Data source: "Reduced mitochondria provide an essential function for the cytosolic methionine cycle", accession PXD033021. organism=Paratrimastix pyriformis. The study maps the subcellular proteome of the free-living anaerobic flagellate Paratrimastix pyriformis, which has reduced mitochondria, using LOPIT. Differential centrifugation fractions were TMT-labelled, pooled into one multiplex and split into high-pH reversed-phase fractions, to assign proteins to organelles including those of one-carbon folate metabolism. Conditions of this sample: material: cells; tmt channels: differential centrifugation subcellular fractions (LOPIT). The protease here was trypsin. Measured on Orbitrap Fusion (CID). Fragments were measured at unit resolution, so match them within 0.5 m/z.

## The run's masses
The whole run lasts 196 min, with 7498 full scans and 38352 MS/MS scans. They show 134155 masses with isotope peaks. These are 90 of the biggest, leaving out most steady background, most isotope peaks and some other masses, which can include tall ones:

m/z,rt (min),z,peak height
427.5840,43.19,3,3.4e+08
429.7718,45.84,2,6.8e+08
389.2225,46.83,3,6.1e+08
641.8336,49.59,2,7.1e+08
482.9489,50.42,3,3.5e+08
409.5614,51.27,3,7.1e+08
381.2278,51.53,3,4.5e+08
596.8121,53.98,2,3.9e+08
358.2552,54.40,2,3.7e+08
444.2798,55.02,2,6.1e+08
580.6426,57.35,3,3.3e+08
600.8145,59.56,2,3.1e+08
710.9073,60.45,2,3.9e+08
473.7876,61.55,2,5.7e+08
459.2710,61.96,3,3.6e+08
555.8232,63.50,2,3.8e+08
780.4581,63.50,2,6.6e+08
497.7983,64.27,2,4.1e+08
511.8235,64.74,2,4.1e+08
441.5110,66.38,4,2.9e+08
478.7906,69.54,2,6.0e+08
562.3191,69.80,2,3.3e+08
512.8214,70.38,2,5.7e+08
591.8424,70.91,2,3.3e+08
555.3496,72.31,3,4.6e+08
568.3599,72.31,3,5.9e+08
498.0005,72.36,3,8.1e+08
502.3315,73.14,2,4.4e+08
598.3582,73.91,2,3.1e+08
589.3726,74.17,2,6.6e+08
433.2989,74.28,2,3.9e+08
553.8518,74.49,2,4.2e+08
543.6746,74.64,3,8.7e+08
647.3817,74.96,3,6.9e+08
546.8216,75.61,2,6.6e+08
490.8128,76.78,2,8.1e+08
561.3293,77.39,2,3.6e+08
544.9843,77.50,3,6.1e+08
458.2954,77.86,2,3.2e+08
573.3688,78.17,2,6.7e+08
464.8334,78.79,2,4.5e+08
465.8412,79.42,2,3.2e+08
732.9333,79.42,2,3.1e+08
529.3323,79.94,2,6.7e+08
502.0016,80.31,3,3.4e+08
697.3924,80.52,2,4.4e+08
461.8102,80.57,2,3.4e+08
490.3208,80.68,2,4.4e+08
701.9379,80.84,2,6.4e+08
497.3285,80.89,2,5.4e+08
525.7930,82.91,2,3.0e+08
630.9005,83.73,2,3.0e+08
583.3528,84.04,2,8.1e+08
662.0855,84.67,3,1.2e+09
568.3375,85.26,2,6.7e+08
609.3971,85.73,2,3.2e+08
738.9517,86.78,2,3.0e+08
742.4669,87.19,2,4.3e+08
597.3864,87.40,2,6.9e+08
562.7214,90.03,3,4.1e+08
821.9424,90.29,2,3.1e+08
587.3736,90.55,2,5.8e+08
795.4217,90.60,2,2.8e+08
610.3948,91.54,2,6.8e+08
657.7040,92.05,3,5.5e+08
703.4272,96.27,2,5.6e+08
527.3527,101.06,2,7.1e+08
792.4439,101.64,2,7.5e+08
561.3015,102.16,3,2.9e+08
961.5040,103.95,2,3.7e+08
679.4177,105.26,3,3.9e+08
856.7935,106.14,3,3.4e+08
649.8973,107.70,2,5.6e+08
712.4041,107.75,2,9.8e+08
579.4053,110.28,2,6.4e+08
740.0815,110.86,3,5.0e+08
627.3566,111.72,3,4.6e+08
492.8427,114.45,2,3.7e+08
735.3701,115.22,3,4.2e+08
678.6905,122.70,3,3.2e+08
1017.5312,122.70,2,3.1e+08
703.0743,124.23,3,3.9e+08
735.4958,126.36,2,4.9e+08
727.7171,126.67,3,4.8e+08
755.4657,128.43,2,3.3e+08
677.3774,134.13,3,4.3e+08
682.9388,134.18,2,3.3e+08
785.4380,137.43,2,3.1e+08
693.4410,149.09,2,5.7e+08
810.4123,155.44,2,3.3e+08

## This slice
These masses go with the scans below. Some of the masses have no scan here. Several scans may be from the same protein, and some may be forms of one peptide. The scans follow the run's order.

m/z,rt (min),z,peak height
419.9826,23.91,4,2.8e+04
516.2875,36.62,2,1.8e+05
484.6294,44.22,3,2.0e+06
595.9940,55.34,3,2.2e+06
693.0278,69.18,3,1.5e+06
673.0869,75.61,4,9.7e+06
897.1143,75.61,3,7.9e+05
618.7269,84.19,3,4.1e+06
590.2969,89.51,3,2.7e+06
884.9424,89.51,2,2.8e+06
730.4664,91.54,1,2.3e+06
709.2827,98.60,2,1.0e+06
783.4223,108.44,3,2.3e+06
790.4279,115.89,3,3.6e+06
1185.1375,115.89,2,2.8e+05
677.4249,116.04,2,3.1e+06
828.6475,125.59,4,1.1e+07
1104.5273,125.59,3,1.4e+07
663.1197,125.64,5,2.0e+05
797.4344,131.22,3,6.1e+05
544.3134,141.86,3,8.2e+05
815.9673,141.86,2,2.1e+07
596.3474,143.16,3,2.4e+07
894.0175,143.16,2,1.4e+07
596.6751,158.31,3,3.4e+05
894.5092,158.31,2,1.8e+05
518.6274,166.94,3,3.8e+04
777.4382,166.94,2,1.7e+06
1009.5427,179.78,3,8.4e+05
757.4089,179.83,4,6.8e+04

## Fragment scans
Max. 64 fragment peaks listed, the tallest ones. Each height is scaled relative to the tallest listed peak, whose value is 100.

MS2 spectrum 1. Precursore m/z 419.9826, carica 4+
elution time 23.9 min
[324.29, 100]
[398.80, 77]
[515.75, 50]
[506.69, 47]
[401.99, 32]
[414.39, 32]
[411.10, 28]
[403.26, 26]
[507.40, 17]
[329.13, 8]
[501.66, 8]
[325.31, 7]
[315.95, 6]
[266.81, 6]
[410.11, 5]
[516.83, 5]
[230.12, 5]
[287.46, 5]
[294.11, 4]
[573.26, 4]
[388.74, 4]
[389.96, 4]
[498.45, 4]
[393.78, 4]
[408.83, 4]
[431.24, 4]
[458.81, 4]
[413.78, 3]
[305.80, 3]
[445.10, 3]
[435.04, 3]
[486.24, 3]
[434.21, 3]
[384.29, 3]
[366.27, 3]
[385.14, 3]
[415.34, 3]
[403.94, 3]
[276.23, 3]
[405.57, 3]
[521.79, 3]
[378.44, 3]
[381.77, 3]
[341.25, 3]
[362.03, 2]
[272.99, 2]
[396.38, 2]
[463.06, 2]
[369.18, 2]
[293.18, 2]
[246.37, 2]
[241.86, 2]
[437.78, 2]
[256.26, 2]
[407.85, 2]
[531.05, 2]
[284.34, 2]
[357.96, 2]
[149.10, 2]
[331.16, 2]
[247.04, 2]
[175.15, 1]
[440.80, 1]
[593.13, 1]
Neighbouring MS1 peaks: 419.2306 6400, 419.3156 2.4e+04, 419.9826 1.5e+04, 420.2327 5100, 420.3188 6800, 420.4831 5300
Proposed peptide: unassigned

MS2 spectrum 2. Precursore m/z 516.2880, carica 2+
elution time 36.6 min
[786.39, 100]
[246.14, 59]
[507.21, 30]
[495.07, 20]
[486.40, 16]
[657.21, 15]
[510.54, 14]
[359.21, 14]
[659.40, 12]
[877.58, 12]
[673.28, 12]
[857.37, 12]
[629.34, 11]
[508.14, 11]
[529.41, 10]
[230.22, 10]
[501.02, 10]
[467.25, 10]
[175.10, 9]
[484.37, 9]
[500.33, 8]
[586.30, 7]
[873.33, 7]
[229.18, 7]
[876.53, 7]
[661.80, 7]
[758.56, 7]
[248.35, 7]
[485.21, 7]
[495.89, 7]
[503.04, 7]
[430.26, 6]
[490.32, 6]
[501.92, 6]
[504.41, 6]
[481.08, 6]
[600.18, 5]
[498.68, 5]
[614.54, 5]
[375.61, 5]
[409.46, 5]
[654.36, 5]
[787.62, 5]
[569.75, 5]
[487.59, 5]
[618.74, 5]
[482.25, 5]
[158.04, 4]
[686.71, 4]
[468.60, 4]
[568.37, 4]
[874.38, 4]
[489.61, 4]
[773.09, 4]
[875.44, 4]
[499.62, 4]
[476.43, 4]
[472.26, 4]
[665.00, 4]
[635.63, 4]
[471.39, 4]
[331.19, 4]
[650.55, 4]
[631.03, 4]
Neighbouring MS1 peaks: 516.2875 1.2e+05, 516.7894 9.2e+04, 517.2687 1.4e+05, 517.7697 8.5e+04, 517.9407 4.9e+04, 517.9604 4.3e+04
Proposed peptide: [TMT6plex]-EAVGAEAR
How sure: highly likely
Not ruled out: -
Source protein: Ribonuclease TUDOR 1 (PAPYR_394, A0ABQ8UVL2)
Marked peaks:
158.04: y1-17
175.10: y1
229.18: y2-17
246.14: y2
331.19: a1
359.21: b1
430.26: b2
507.21: precursor-18(2+)
529.41: b3
568.37: b4-18
586.30: b4
629.34: a5
657.21: b5
673.28: y7
786.39: b6
857.37: b7

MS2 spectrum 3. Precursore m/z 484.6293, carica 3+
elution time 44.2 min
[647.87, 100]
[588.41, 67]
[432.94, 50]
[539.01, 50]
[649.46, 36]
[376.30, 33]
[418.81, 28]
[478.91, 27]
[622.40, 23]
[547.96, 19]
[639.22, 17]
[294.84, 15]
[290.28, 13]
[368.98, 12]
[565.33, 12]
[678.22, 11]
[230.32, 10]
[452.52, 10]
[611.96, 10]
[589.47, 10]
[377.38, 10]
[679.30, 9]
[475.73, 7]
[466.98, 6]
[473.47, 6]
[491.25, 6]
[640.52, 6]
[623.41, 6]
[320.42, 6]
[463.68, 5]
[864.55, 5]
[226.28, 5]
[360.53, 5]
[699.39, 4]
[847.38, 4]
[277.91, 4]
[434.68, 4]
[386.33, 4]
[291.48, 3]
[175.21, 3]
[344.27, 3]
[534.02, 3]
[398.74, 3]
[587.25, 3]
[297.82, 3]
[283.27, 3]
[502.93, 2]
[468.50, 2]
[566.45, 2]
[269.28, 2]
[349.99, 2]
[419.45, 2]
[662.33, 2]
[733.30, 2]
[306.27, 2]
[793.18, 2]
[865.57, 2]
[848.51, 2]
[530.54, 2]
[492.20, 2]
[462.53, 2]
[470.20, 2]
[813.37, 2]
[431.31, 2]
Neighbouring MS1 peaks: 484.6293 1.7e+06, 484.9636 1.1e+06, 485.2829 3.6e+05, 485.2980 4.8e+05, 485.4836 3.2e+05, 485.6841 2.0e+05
Proposed peptide: [TMT6plex]-RPVGPQPDK[TMT6plex]
How sure: almost certain
Not ruled out: -
Source protein: Uncharacterized protein (PAPYR_4295, A0ABQ8UMQ1)
Marked peaks:
294.84: y3(2+)
320.42: b4(2+)
368.98: b5(2+)
376.30: y1
377.38: y1 M+1
386.33: b1
432.94: b6(2+)
478.91: precursor-18(3+)
491.25: y2
492.20: y2 M+1
534.02: y8(2+)
539.01: b8(2+)
565.33: b3-17
566.45: b3-17 M+1
588.41: y3
589.47: y3 M+1
622.40: b4-17
623.41: b4-17 M+1
639.22: b4
864.55: b6
865.57: b6 M+1

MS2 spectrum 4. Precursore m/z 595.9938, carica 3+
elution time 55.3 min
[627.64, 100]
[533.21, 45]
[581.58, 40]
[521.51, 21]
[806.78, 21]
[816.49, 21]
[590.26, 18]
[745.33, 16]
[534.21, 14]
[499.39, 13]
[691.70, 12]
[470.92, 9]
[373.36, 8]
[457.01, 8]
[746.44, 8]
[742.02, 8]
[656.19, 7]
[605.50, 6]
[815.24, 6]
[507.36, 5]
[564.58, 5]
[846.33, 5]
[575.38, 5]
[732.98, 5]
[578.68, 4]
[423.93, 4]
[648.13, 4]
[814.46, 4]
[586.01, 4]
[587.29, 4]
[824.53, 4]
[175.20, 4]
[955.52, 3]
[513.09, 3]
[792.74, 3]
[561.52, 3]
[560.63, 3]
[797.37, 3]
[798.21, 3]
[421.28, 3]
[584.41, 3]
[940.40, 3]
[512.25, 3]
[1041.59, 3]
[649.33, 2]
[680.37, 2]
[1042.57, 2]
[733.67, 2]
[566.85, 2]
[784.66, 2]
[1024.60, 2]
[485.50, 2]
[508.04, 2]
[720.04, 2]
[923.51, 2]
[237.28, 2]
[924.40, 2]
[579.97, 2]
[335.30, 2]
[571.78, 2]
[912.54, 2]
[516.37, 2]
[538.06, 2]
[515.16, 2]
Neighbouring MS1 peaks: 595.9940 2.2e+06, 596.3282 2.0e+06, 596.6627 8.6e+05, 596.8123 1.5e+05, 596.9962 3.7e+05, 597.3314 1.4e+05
Proposed peptide: [TMT6plex]-TRPLSGVTPDGATER
How sure: almost certain
Not ruled out: -
Source protein: Ribonuclease TUDOR 1 (PAPYR_394, A0ABQ8UVL2)
Marked peaks:
175.20: y1
373.36: y7(2+)
423.93: y8(2+)
470.92: b7(2+)
521.51: b8(2+)
533.21: y5
534.21: y5 M+1
584.41: b3
590.26: precursor-18(3+)
627.64: b10(2+)
648.13: y6
680.37: b4-17
691.70: b12(2+)
742.02: b13(2+)
745.33: y7
746.44: y7 M+1
806.78: b14(2+)
824.53: b6-17
846.33: y8
940.40: b7
1041.59: b8

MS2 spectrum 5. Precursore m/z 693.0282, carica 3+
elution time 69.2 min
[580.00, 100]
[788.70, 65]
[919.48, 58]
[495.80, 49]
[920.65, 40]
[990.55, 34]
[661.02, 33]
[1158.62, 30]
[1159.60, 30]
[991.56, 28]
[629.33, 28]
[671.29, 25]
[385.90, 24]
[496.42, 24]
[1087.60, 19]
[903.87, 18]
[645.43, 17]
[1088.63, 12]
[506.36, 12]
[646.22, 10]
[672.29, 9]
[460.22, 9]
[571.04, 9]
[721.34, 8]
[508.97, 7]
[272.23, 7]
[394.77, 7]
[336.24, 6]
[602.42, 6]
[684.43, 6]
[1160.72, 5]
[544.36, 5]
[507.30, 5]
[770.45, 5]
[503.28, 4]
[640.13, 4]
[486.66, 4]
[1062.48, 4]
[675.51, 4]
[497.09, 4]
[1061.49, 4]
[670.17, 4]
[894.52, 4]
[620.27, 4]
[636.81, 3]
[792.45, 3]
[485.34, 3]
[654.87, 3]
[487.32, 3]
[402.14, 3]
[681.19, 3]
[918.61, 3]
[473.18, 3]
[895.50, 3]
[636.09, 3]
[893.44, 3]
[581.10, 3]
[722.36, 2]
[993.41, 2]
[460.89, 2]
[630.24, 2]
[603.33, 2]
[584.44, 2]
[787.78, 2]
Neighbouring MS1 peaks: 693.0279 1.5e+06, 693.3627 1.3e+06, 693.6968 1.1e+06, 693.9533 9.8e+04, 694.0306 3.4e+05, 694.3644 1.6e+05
Proposed peptide: [TMT6plex]-GDTVSVMPAPTATNPHPR
How sure: almost certain
Not ruled out: -
Source protein: Ribonuclease TUDOR 1 (PAPYR_394, A0ABQ8UVL2)
Marked peaks:
272.23: y2
460.22: b7(2+)
485.34: b3-18
495.80: y9(2+)
503.28: b3
506.36: y4
507.30: y4 M+1
544.36: b9(2+)
571.04: y11-18(2+)
580.00: y11(2+)
620.27: y5
645.43: y12(2+)
721.34: y6
722.36: y6 M+1
770.45: b6-18
792.45: y7
893.44: y8
903.87: b16(2+)
919.48: b7
920.65: b7 M+1
990.55: y9
1061.49: y10
1087.60: b9
1088.63: b9 M+1
1158.62: y11

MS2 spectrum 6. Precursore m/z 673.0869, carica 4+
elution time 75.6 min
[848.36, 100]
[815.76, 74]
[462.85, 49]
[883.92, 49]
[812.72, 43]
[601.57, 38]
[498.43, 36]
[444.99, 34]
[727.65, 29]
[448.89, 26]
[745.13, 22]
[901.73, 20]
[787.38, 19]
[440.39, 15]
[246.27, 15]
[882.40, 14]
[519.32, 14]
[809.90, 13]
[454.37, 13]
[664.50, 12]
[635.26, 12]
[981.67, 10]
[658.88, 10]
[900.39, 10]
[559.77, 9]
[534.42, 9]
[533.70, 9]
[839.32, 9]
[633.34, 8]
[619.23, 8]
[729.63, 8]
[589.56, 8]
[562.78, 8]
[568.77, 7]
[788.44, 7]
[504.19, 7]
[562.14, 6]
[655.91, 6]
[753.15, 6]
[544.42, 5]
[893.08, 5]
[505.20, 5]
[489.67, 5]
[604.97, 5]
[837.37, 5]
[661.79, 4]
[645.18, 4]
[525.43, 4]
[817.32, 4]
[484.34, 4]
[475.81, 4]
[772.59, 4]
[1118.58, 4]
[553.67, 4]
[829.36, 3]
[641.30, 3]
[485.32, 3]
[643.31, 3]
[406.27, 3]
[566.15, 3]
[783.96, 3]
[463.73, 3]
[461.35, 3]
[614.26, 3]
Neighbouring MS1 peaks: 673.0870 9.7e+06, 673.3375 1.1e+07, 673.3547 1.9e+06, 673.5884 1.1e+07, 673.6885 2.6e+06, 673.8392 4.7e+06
Proposed peptide: [TMT6plex]-WQENHAAGIHDIAELRDEEAR
How sure: almost certain
Not ruled out: -
Source protein: Ribonuclease TUDOR 1 (PAPYR_394, A0ABQ8UVL2)
Marked peaks:
246.27: y2
444.99: y7(2+)
462.85: b5(2+)
498.43: b6(2+)
504.19: y4
533.70: b7(2+)
544.42: b2
601.57: y10(2+) or b14(3+)
619.23: y5
635.26: y17(3+)
658.88: y11(2+)
727.65: y12(2+)
745.13: b11(2+)
783.96: y13(2+)
787.38: b4
788.44: b4 M+1
812.72: y14(2+)
815.76: b19(3+)
848.36: y15(2+)
883.92: y16(2+)
901.73: b14(2+)

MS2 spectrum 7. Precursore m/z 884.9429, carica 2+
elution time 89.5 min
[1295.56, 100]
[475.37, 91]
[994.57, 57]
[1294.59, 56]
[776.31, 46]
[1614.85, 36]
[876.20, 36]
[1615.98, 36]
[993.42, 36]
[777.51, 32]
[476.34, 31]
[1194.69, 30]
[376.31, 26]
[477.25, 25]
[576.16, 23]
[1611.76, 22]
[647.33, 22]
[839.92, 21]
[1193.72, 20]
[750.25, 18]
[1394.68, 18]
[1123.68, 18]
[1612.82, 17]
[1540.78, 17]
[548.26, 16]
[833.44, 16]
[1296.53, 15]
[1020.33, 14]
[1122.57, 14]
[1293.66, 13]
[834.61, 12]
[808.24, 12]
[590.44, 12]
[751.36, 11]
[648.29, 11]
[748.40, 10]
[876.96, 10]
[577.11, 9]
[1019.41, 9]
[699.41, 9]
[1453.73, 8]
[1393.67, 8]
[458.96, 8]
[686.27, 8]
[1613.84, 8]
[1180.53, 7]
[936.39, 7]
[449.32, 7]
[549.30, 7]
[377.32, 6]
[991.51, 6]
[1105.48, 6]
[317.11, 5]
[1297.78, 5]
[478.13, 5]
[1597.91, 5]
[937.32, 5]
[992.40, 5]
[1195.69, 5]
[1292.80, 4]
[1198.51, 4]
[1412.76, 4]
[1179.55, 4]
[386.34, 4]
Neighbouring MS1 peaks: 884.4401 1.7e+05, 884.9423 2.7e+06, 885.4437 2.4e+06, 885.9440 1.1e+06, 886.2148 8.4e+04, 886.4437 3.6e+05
Proposed peptide: [TMT6plex]-SC[Carbamidomethyl]VAEGWC[Carbamidomethyl]DVK[TMT6plex]
How sure: almost certain
Not ruled out: -
Source protein: Ribonuclease TUDOR 1 (PAPYR_394, A0ABQ8UVL2)
Marked peaks:
317.11: b1
376.31: y1
377.32: y1 M+1
449.32: a2
475.37: y2
476.34: y2 M+1
548.26: a3
576.16: b3
577.11: b3 M+1
590.44: y3
647.33: b4
648.29: b4 M+1
748.40: a5
750.25: y4
751.36: y4 M+1
776.31: b5
833.44: b6
876.20: precursor-18(2+)
936.39: y5
937.32: y5 M+1
991.51: a7
993.42: y6
1019.41: b7
1105.48: y7-17
1122.57: y7
1179.55: b8
1193.72: y8
1292.80: y9
1294.59: b9
1393.67: b10

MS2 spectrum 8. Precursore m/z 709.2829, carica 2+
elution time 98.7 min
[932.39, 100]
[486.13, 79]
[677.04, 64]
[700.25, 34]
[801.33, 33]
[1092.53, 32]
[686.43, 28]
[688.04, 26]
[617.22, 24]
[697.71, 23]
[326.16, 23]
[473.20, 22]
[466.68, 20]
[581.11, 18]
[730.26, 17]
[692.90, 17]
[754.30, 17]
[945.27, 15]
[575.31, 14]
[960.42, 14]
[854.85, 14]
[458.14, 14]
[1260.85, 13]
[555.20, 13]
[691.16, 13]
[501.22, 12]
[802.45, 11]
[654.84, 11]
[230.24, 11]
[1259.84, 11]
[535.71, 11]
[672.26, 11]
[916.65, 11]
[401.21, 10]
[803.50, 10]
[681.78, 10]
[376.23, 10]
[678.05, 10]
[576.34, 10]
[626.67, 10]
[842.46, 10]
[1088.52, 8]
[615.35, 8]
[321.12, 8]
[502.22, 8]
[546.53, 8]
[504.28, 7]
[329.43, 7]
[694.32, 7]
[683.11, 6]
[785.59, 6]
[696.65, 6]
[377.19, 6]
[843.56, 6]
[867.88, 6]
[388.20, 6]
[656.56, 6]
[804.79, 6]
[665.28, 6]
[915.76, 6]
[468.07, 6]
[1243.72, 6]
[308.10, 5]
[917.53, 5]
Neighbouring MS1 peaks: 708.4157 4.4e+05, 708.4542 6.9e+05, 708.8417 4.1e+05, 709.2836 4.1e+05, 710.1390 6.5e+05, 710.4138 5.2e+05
Proposed peptide: [TMT6plex]-QDPC[Carbamidomethyl]AMC[Carbamidomethyl]C[Carbamidomethyl]F
How sure: almost certain
Not ruled out: -
Source protein: Ribonuclease TUDOR 1 (PAPYR_394, A0ABQ8UVL2)
Marked peaks:
308.10: y2-18
326.16: y2
468.07: y3-18
473.20: b2
486.13: y3
617.22: y4
700.25: precursor-18(2+)
730.26: b4
801.33: b5
802.45: b5 M+1
932.39: b6
945.27: y7
1092.53: b7

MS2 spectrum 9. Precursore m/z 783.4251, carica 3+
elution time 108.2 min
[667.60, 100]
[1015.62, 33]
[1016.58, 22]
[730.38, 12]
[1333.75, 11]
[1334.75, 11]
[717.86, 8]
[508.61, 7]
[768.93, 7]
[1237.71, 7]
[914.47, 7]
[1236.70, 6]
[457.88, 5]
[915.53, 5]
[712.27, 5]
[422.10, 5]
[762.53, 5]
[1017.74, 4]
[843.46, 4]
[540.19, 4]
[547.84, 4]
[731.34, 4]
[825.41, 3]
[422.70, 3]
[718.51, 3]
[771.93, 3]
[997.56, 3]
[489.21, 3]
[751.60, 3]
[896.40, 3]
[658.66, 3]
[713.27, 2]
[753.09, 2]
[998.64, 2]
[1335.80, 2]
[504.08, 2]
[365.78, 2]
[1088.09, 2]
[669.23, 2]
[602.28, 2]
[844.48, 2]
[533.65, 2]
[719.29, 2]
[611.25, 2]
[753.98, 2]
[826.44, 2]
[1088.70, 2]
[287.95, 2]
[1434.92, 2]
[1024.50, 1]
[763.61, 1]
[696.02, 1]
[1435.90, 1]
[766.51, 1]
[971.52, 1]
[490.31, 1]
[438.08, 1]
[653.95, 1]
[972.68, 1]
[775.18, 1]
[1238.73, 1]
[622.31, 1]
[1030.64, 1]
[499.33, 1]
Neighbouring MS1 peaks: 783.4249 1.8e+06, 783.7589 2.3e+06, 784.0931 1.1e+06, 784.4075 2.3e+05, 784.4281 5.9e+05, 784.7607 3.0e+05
Proposed peptide: [TMT6plex]-VC[Carbamidomethyl]IQIATPPDQAITAHIDR
How sure: almost certain
Not ruled out: -
Source protein: Ribonuclease TUDOR 1 (PAPYR_394, A0ABQ8UVL2)
Marked peaks:
489.21: b2
540.19: y4
602.28: b3
667.60: y12(2+)
730.38: b4
731.34: b4 M+1
762.53: b12(2+)
843.46: b5
844.48: b5 M+1
914.47: b6
997.56: b7-18
998.64: b7-18 M+1
1015.62: b7
1016.58: b7 M+1
1024.50: y9
1236.70: y11
1333.75: y12
1334.75: y12 M+1

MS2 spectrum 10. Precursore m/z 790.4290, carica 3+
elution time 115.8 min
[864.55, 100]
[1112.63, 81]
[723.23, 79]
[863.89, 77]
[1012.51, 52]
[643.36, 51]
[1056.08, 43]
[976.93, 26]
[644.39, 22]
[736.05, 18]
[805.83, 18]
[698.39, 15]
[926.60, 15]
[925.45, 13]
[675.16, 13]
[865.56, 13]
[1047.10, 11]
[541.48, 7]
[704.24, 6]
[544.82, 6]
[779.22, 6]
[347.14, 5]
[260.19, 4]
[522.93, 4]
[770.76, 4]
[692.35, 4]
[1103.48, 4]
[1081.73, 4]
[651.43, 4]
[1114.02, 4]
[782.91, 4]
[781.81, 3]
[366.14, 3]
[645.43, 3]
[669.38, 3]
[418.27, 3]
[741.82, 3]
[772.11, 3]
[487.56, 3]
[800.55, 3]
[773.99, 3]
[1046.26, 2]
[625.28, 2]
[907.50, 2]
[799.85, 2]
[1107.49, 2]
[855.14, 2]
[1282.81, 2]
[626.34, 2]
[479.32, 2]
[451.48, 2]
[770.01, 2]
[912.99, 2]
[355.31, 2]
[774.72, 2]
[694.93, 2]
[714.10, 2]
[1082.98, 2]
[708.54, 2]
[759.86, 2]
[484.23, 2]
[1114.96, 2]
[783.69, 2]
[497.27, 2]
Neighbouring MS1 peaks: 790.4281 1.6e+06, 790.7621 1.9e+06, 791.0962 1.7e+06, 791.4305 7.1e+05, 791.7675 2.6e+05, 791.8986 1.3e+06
Proposed peptide: [TMT6plex]-YVSLLPAADERPGQPQASLQ
How sure: almost certain
Not ruled out: -
Source protein: Ribonuclease TUDOR 1 (PAPYR_394, A0ABQ8UVL2)
Marked peaks:
260.19: y2
347.14: y3
418.27: y4
541.48: y10(2+)
625.28: y6-18
643.36: y6
644.39: y6 M+1
692.35: b4
723.23: b11(2+)
773.99: y15-18(2+)
782.91: y15(2+)
855.14: b14-18(2+)
863.89: b14(2+)
907.50: y9-18
925.45: y9
976.93: b16(2+)
1012.51: b17(2+)
1081.73: y10

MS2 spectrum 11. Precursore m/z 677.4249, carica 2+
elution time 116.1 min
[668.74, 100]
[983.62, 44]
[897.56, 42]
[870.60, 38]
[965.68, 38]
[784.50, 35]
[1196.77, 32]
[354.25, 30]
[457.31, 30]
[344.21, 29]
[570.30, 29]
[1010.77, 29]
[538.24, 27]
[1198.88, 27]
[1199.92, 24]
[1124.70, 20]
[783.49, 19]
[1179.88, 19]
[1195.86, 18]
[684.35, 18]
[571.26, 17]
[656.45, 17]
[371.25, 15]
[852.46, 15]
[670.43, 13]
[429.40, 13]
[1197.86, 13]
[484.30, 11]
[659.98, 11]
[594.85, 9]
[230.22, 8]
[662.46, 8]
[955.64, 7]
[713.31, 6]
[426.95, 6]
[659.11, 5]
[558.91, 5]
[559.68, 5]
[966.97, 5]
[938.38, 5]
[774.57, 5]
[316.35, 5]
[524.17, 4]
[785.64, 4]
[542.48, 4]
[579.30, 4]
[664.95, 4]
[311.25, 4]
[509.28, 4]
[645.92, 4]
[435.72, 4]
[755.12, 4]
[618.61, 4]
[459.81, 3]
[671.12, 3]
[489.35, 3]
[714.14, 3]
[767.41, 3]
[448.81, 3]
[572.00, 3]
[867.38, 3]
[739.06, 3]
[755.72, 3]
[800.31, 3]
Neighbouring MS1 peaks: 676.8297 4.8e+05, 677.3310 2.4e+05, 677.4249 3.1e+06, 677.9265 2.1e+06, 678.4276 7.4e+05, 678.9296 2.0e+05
Proposed peptide: [TMT6plex]-NLLNVSLPVR
How sure: almost certain
Not ruled out: -
Source protein: Oxysterol-binding protein 9 (PAPYR_4376, A0ABQ8USB9)
Marked peaks:
316.35: a1
344.21: b1
354.25: y3-17
371.25: y3
429.40: a2
457.31: b2
484.30: y4
542.48: a3
570.30: b3
656.45: a4
668.74: precursor-18(2+)
670.43: y6
684.35: b4
767.41: y7-17
783.49: b5
784.50: y7
785.64: y7 M+1
852.46: b6-18
870.60: b6
897.56: y8
955.64: a7
965.68: b7-18
983.62: b7
1010.77: y9
1179.88: b9

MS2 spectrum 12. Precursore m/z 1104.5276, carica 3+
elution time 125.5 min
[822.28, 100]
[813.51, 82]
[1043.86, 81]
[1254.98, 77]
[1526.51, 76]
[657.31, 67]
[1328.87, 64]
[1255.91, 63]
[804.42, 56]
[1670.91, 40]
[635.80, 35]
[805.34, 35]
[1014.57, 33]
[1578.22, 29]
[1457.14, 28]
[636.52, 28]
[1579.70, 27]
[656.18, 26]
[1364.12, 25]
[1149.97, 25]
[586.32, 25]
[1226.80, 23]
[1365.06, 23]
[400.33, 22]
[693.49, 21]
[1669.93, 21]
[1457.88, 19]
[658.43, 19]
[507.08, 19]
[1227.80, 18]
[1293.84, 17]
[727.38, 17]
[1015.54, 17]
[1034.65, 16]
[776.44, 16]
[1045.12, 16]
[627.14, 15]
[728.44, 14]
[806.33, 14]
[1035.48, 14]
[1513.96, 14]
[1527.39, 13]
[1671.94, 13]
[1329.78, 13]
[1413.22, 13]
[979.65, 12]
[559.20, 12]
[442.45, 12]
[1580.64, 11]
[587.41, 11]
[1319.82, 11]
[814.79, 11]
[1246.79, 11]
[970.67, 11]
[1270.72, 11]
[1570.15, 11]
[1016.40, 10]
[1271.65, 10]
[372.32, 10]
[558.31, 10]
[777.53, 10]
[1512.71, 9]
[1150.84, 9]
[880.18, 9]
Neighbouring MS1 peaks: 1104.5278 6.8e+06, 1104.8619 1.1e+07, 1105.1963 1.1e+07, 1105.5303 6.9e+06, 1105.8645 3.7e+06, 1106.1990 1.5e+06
Proposed peptide: [TMT6plex]-GLWAFPLPDEQADQEDEEERAPAPESR
How sure: almost certain
Not ruled out: -
Source protein: Ribonuclease TUDOR 1 (PAPYR_394, A0ABQ8UVL2)
Marked peaks:
372.32: a2
400.33: b2
558.31: a3
559.20: y5
586.32: b3
587.41: b3 M+1
635.80: y11(2+)
656.18: y6
657.31: b4
658.43: b4 M+1
693.49: y12(2+)
727.38: y7
776.44: a5
804.42: b5
805.34: b5 M+1
822.28: y14(2+)
1014.57: b7
1015.54: b7 M+1
1034.65: y18-18(2+)
1043.86: y18(2+)
1226.80: b9
1227.80: b9 M+1
1254.98: y22(2+)
1270.72: y11
1271.65: y11 M+1
1328.87: b21(2+)
1457.14: y25(2+)
1669.93: b13

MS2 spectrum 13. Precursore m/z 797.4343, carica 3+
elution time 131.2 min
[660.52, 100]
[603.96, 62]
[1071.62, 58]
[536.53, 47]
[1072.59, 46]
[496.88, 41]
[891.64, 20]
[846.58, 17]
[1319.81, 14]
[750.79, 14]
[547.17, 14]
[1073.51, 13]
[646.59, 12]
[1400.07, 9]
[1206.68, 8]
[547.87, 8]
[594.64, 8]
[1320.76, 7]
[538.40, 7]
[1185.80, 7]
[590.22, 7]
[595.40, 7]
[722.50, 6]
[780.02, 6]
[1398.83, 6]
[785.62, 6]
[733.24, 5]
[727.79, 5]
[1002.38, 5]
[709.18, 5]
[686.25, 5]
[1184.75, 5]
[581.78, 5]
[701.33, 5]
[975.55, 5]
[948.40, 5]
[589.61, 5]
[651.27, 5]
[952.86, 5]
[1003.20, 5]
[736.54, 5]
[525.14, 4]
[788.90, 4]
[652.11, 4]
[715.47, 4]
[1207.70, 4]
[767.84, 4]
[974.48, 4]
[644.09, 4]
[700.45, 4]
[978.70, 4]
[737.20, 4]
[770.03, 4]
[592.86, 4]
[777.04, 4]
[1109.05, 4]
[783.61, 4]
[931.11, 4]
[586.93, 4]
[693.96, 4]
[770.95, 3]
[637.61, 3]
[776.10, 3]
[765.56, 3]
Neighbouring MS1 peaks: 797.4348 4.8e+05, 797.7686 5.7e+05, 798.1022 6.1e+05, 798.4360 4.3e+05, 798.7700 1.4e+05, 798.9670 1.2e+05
Proposed peptide: [TMT6plex]-RFETNDTLLPQC[Carbamidomethyl]WIVLR
How sure: almost certain
Not ruled out: -
Source protein: tRNA(His) guanylyltransferase (PAPYR_9458, A0ABQ8UFG1)
Marked peaks:
496.88: b6(2+)
536.53: y8(2+)
547.17: b7(2+)
592.86: y9(2+)
603.96: b8(2+)
660.52: b9(2+)
846.58: y6
975.55: b6-17
1071.62: y8
1072.59: y8 M+1
1184.75: y9
1206.68: b8
1207.70: b8 M+1
1319.81: b9
1320.76: b9 M+1

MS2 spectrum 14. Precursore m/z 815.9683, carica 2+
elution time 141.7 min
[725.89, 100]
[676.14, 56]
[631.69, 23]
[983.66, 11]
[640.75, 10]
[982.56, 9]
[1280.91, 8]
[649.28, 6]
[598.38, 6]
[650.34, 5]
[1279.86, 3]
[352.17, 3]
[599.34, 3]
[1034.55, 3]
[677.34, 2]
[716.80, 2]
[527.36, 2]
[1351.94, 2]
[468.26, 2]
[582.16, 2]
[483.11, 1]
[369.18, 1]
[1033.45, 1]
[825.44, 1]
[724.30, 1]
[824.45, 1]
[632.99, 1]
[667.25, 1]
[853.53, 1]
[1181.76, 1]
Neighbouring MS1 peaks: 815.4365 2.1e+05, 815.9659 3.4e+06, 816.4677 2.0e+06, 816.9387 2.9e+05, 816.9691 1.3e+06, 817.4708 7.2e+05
Proposed peptide: [TMT6plex]-LLAAPESAPTVAVY
How sure: highly likely
Not ruled out: -
Source protein: Ribonuclease TUDOR 1 (PAPYR_394, A0ABQ8UVL2)
Marked peaks:
352.17: y3
527.36: b3
598.38: b4
599.34: b4 M+1
649.28: y6
824.45: b6
982.56: b8
1279.86: b11

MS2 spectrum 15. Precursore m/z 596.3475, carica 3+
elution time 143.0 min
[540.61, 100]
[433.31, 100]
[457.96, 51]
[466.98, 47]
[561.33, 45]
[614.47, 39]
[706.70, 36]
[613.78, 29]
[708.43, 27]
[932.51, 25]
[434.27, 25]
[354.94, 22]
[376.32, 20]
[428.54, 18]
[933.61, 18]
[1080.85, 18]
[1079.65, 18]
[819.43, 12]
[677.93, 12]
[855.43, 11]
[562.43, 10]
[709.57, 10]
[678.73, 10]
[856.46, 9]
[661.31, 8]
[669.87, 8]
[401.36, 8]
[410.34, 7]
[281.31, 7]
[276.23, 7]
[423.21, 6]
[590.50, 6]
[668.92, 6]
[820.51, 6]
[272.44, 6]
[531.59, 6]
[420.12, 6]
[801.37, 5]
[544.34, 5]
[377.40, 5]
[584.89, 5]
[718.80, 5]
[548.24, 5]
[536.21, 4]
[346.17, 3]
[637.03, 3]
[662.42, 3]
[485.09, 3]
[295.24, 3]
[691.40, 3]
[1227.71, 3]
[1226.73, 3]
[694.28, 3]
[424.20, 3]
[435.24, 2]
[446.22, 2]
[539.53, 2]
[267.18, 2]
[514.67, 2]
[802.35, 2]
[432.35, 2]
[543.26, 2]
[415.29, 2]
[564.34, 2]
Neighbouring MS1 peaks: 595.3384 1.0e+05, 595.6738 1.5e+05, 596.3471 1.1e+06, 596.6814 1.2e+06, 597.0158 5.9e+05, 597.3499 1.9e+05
Proposed peptide: [TMT6plex]-GNFIGTLFFQGK[TMT6plex]
How sure: almost certain
Not ruled out: -
Source protein: Ribonuclease TUDOR 1 (PAPYR_394, A0ABQ8UVL2)
Marked peaks:
281.31: y3(2+)
354.94: y4(2+)
376.32: y1
377.40: y1 M+1
410.34: b6(2+)
415.29: y2-18
428.54: y5(2+)
433.31: y2
434.27: y2 M+1
457.96: b7-18(2+)
466.98: b7(2+)
540.61: b8(2+)
544.34: y3-17
548.24: b3
561.33: y3
562.43: y3 M+1
613.78: b9(2+)
661.31: b4
662.42: b4 M+1
668.92: b10-18(2+)
677.93: b10(2+)
691.40: y4-17
706.70: b11(2+)
708.43: y4
709.57: y4 M+1
819.43: b6
820.51: b6 M+1
855.43: y5
932.51: b7
933.61: b7 M+1
1079.65: b8
1226.73: b9

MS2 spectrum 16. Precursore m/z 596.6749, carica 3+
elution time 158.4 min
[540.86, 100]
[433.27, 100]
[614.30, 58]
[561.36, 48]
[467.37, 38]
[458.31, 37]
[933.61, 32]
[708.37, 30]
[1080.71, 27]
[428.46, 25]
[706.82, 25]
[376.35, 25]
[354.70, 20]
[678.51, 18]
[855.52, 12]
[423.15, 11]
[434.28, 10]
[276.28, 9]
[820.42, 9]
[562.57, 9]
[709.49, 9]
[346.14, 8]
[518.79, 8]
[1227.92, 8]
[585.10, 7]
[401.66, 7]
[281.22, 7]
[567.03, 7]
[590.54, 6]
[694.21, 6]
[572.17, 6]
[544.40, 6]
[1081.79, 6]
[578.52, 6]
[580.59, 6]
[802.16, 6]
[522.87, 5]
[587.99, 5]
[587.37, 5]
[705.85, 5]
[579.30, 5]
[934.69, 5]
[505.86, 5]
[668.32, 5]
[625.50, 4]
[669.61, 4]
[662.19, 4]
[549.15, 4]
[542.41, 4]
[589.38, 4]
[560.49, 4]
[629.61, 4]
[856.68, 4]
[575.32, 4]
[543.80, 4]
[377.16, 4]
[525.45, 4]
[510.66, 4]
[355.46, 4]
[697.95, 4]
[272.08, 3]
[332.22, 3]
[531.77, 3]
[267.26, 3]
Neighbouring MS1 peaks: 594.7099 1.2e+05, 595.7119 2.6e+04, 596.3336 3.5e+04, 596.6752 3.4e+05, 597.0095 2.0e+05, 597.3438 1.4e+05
Relative to scan 15, this peptide measures about 0.98 Da heavier. Shared peaks include that scan's y1, y2, y3, y3(2+), y4, y4(2+), y5 and y5(2+).
Proposed peptide: [TMT6plex]-GN[Deamidated]FIGTLFFQGK[TMT6plex]
How sure: highly likely
Not ruled out: -
Source protein: Ribonuclease TUDOR 1 (PAPYR_394, A0ABQ8UVL2)
Marked peaks:
281.22: y3(2+)
354.70: y4(2+)
376.35: y1
377.16: y1 M+1
428.46: y5(2+)
433.27: y2
434.28: y2 M+1
458.31: b7-18(2+)
467.37: b7(2+)
540.86: b8(2+)
544.40: y3-17
561.36: y3
614.30: b9(2+)
678.51: b10(2+)
694.21: y10(2+)
706.82: b11(2+)
708.37: y4
709.49: y4 M+1
820.42: b6
855.52: y5
856.68: y5 M+1
933.61: b7
934.69: b7 M+1
1080.71: b8
1081.79: b8 M+1
1227.92: b9

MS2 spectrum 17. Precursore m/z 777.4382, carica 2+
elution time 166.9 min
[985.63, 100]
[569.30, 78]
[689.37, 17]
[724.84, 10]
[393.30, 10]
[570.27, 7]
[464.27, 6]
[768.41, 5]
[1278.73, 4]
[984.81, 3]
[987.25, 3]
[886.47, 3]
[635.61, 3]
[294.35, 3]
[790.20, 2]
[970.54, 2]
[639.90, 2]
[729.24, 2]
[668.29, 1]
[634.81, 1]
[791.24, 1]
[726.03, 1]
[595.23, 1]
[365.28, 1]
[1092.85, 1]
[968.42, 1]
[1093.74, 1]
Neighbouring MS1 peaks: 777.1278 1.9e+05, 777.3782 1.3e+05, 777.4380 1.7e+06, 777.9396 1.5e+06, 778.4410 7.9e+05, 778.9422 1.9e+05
Proposed peptide: [TMT6plex]-VWANWVPPVVAS
How sure: highly likely
Not ruled out: -
Source protein: Ribonuclease TUDOR 1 (PAPYR_394, A0ABQ8UVL2)
Marked peaks:
569.30: y6
570.27: y6 M+1
768.41: precursor-18(2+)
886.47: b5
985.63: b6
1278.73: b9

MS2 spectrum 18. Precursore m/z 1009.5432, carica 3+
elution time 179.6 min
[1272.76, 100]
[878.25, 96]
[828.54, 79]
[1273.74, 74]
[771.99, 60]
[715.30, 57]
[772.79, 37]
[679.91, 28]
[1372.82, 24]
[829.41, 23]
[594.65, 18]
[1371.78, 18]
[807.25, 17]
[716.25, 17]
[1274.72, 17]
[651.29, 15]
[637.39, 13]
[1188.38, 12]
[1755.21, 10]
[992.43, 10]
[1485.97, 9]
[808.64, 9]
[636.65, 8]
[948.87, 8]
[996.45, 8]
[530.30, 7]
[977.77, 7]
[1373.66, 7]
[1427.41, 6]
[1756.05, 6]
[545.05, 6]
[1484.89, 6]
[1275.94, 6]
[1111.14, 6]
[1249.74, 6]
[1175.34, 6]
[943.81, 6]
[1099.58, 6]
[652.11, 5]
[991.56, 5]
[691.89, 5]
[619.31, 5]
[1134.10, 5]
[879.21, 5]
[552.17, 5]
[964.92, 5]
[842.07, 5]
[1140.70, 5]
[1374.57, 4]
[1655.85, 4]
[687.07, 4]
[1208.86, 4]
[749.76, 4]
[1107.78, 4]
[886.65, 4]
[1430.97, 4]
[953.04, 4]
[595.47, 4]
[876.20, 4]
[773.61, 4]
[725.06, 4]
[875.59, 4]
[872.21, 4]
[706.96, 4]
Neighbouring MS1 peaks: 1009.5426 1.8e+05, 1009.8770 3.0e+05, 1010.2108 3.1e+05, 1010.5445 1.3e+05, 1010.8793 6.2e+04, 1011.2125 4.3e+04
Proposed peptide: [TMT6plex]-M[Oxidation]DDVTPQGVLGAILVPQGDMTLELIR
How sure: highly likely
Not ruled out: -
Source protein: Ribonuclease TUDOR 1 (PAPYR_394, A0ABQ8UVL2)
Marked peaks:
530.30: y4
651.29: b10(2+)
679.91: b11(2+)
715.30: b12(2+)
771.99: b13(2+)
807.25: b5
828.54: b14(2+)
875.59: y7
878.25: b15(2+)
1188.38: b9
1272.76: y11
1273.74: y11 M+1
1371.78: y12
1484.89: y13
1655.85: b14
1755.21: b15
1756.05: b15 M+1

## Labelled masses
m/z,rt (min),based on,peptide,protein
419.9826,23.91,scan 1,unassigned,-
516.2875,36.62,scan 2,[TMT6plex]-EAVGAEAR,Ribonuclease TUDOR 1 (A0ABQ8UVL2)
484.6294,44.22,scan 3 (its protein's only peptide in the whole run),[TMT6plex]-RPVGPQPDK[TMT6plex],Uncharacterized protein (A0ABQ8UMQ1) (rests on one peptide)
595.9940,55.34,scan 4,[TMT6plex]-TRPLSGVTPDGATER,Ribonuclease TUDOR 1 (A0ABQ8UVL2)
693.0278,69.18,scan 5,[TMT6plex]-GDTVSVMPAPTATNPHPR,Ribonuclease TUDOR 1 (A0ABQ8UVL2)
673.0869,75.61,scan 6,[TMT6plex]-WQENHAAGIHDIAELRDEEAR,Ribonuclease TUDOR 1 (A0ABQ8UVL2)
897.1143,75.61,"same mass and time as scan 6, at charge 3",[TMT6plex]-WQENHAAGIHDIAELRDEEAR,Ribonuclease TUDOR 1 (A0ABQ8UVL2)
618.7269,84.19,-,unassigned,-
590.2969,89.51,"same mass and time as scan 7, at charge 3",[TMT6plex]-SC[Carbamidomethyl]VAEGWC[Carbamidomethyl]DVK[TMT6plex],Ribonuclease TUDOR 1 (A0ABQ8UVL2)
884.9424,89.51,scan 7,[TMT6plex]-SC[Carbamidomethyl]VAEGWC[Carbamidomethyl]DVK[TMT6plex],Ribonuclease TUDOR 1 (A0ABQ8UVL2)
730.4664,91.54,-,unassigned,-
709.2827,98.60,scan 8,[TMT6plex]-QDPC[Carbamidomethyl]AMC[Carbamidomethyl]C[Carbamidomethyl]F,Ribonuclease TUDOR 1 (A0ABQ8UVL2)
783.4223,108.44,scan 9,[TMT6plex]-VC[Carbamidomethyl]IQIATPPDQAITAHIDR,Ribonuclease TUDOR 1 (A0ABQ8UVL2)
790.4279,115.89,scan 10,[TMT6plex]-YVSLLPAADERPGQPQASLQ,Ribonuclease TUDOR 1 (A0ABQ8UVL2)
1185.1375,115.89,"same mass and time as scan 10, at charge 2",[TMT6plex]-YVSLLPAADERPGQPQASLQ,Ribonuclease TUDOR 1 (A0ABQ8UVL2)
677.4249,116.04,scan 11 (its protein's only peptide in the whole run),[TMT6plex]-NLLNVSLPVR,Oxysterol-binding protein 9 (A0ABQ8USB9) (rests on one peptide)
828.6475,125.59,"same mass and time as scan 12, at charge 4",[TMT6plex]-GLWAFPLPDEQADQEDEEERAPAPESR,Ribonuclease TUDOR 1 (A0ABQ8UVL2)
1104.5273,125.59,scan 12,[TMT6plex]-GLWAFPLPDEQADQEDEEERAPAPESR,Ribonuclease TUDOR 1 (A0ABQ8UVL2)
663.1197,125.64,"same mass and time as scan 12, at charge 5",[TMT6plex]-GLWAFPLPDEQADQEDEEERAPAPESR,Ribonuclease TUDOR 1 (A0ABQ8UVL2)
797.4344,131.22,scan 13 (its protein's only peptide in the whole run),[TMT6plex]-RFETNDTLLPQC[Carbamidomethyl]WIVLR,tRNA(His) guanylyltransferase (A0ABQ8UFG1) (rests on one peptide)
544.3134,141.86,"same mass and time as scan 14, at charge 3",[TMT6plex]-LLAAPESAPTVAVY,Ribonuclease TUDOR 1 (A0ABQ8UVL2)
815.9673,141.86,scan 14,[TMT6plex]-LLAAPESAPTVAVY,Ribonuclease TUDOR 1 (A0ABQ8UVL2)
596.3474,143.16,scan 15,[TMT6plex]-GNFIGTLFFQGK[TMT6plex],Ribonuclease TUDOR 1 (A0ABQ8UVL2)
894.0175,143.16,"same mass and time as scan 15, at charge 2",[TMT6plex]-GNFIGTLFFQGK[TMT6plex],Ribonuclease TUDOR 1 (A0ABQ8UVL2)
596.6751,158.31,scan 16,[TMT6plex]-GN[Deamidated]FIGTLFFQGK[TMT6plex],Ribonuclease TUDOR 1 (A0ABQ8UVL2)
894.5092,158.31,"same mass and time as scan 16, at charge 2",[TMT6plex]-GN[Deamidated]FIGTLFFQGK[TMT6plex],Ribonuclease TUDOR 1 (A0ABQ8UVL2)
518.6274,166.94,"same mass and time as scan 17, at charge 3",[TMT6plex]-VWANWVPPVVAS,Ribonuclease TUDOR 1 (A0ABQ8UVL2)
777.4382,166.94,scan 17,[TMT6plex]-VWANWVPPVVAS,Ribonuclease TUDOR 1 (A0ABQ8UVL2)
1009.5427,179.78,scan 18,[TMT6plex]-M[Oxidation]DDVTPQGVLGAILVPQGDMTLELIR,Ribonuclease TUDOR 1 (A0ABQ8UVL2)
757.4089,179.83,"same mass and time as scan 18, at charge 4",[TMT6plex]-M[Oxidation]DDVTPQGVLGAILVPQGDMTLELIR,Ribonuclease TUDOR 1 (A0ABQ8UVL2)

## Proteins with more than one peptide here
- Scans 2, 4, 5, 6, 7, 8, 9, 10, 12, 14, 15, 16, 17 and 18: 13 peptides of Ribonuclease TUDOR 1 (PAPYR_394, A0ABQ8UVL2). These scans cover residues 101-111, 141-161, 208-215, 231-256, 292-303, 320-337, 388-402, 583-594, 634-660, 677-709, 776-784 and 827-846 of its 917 residues.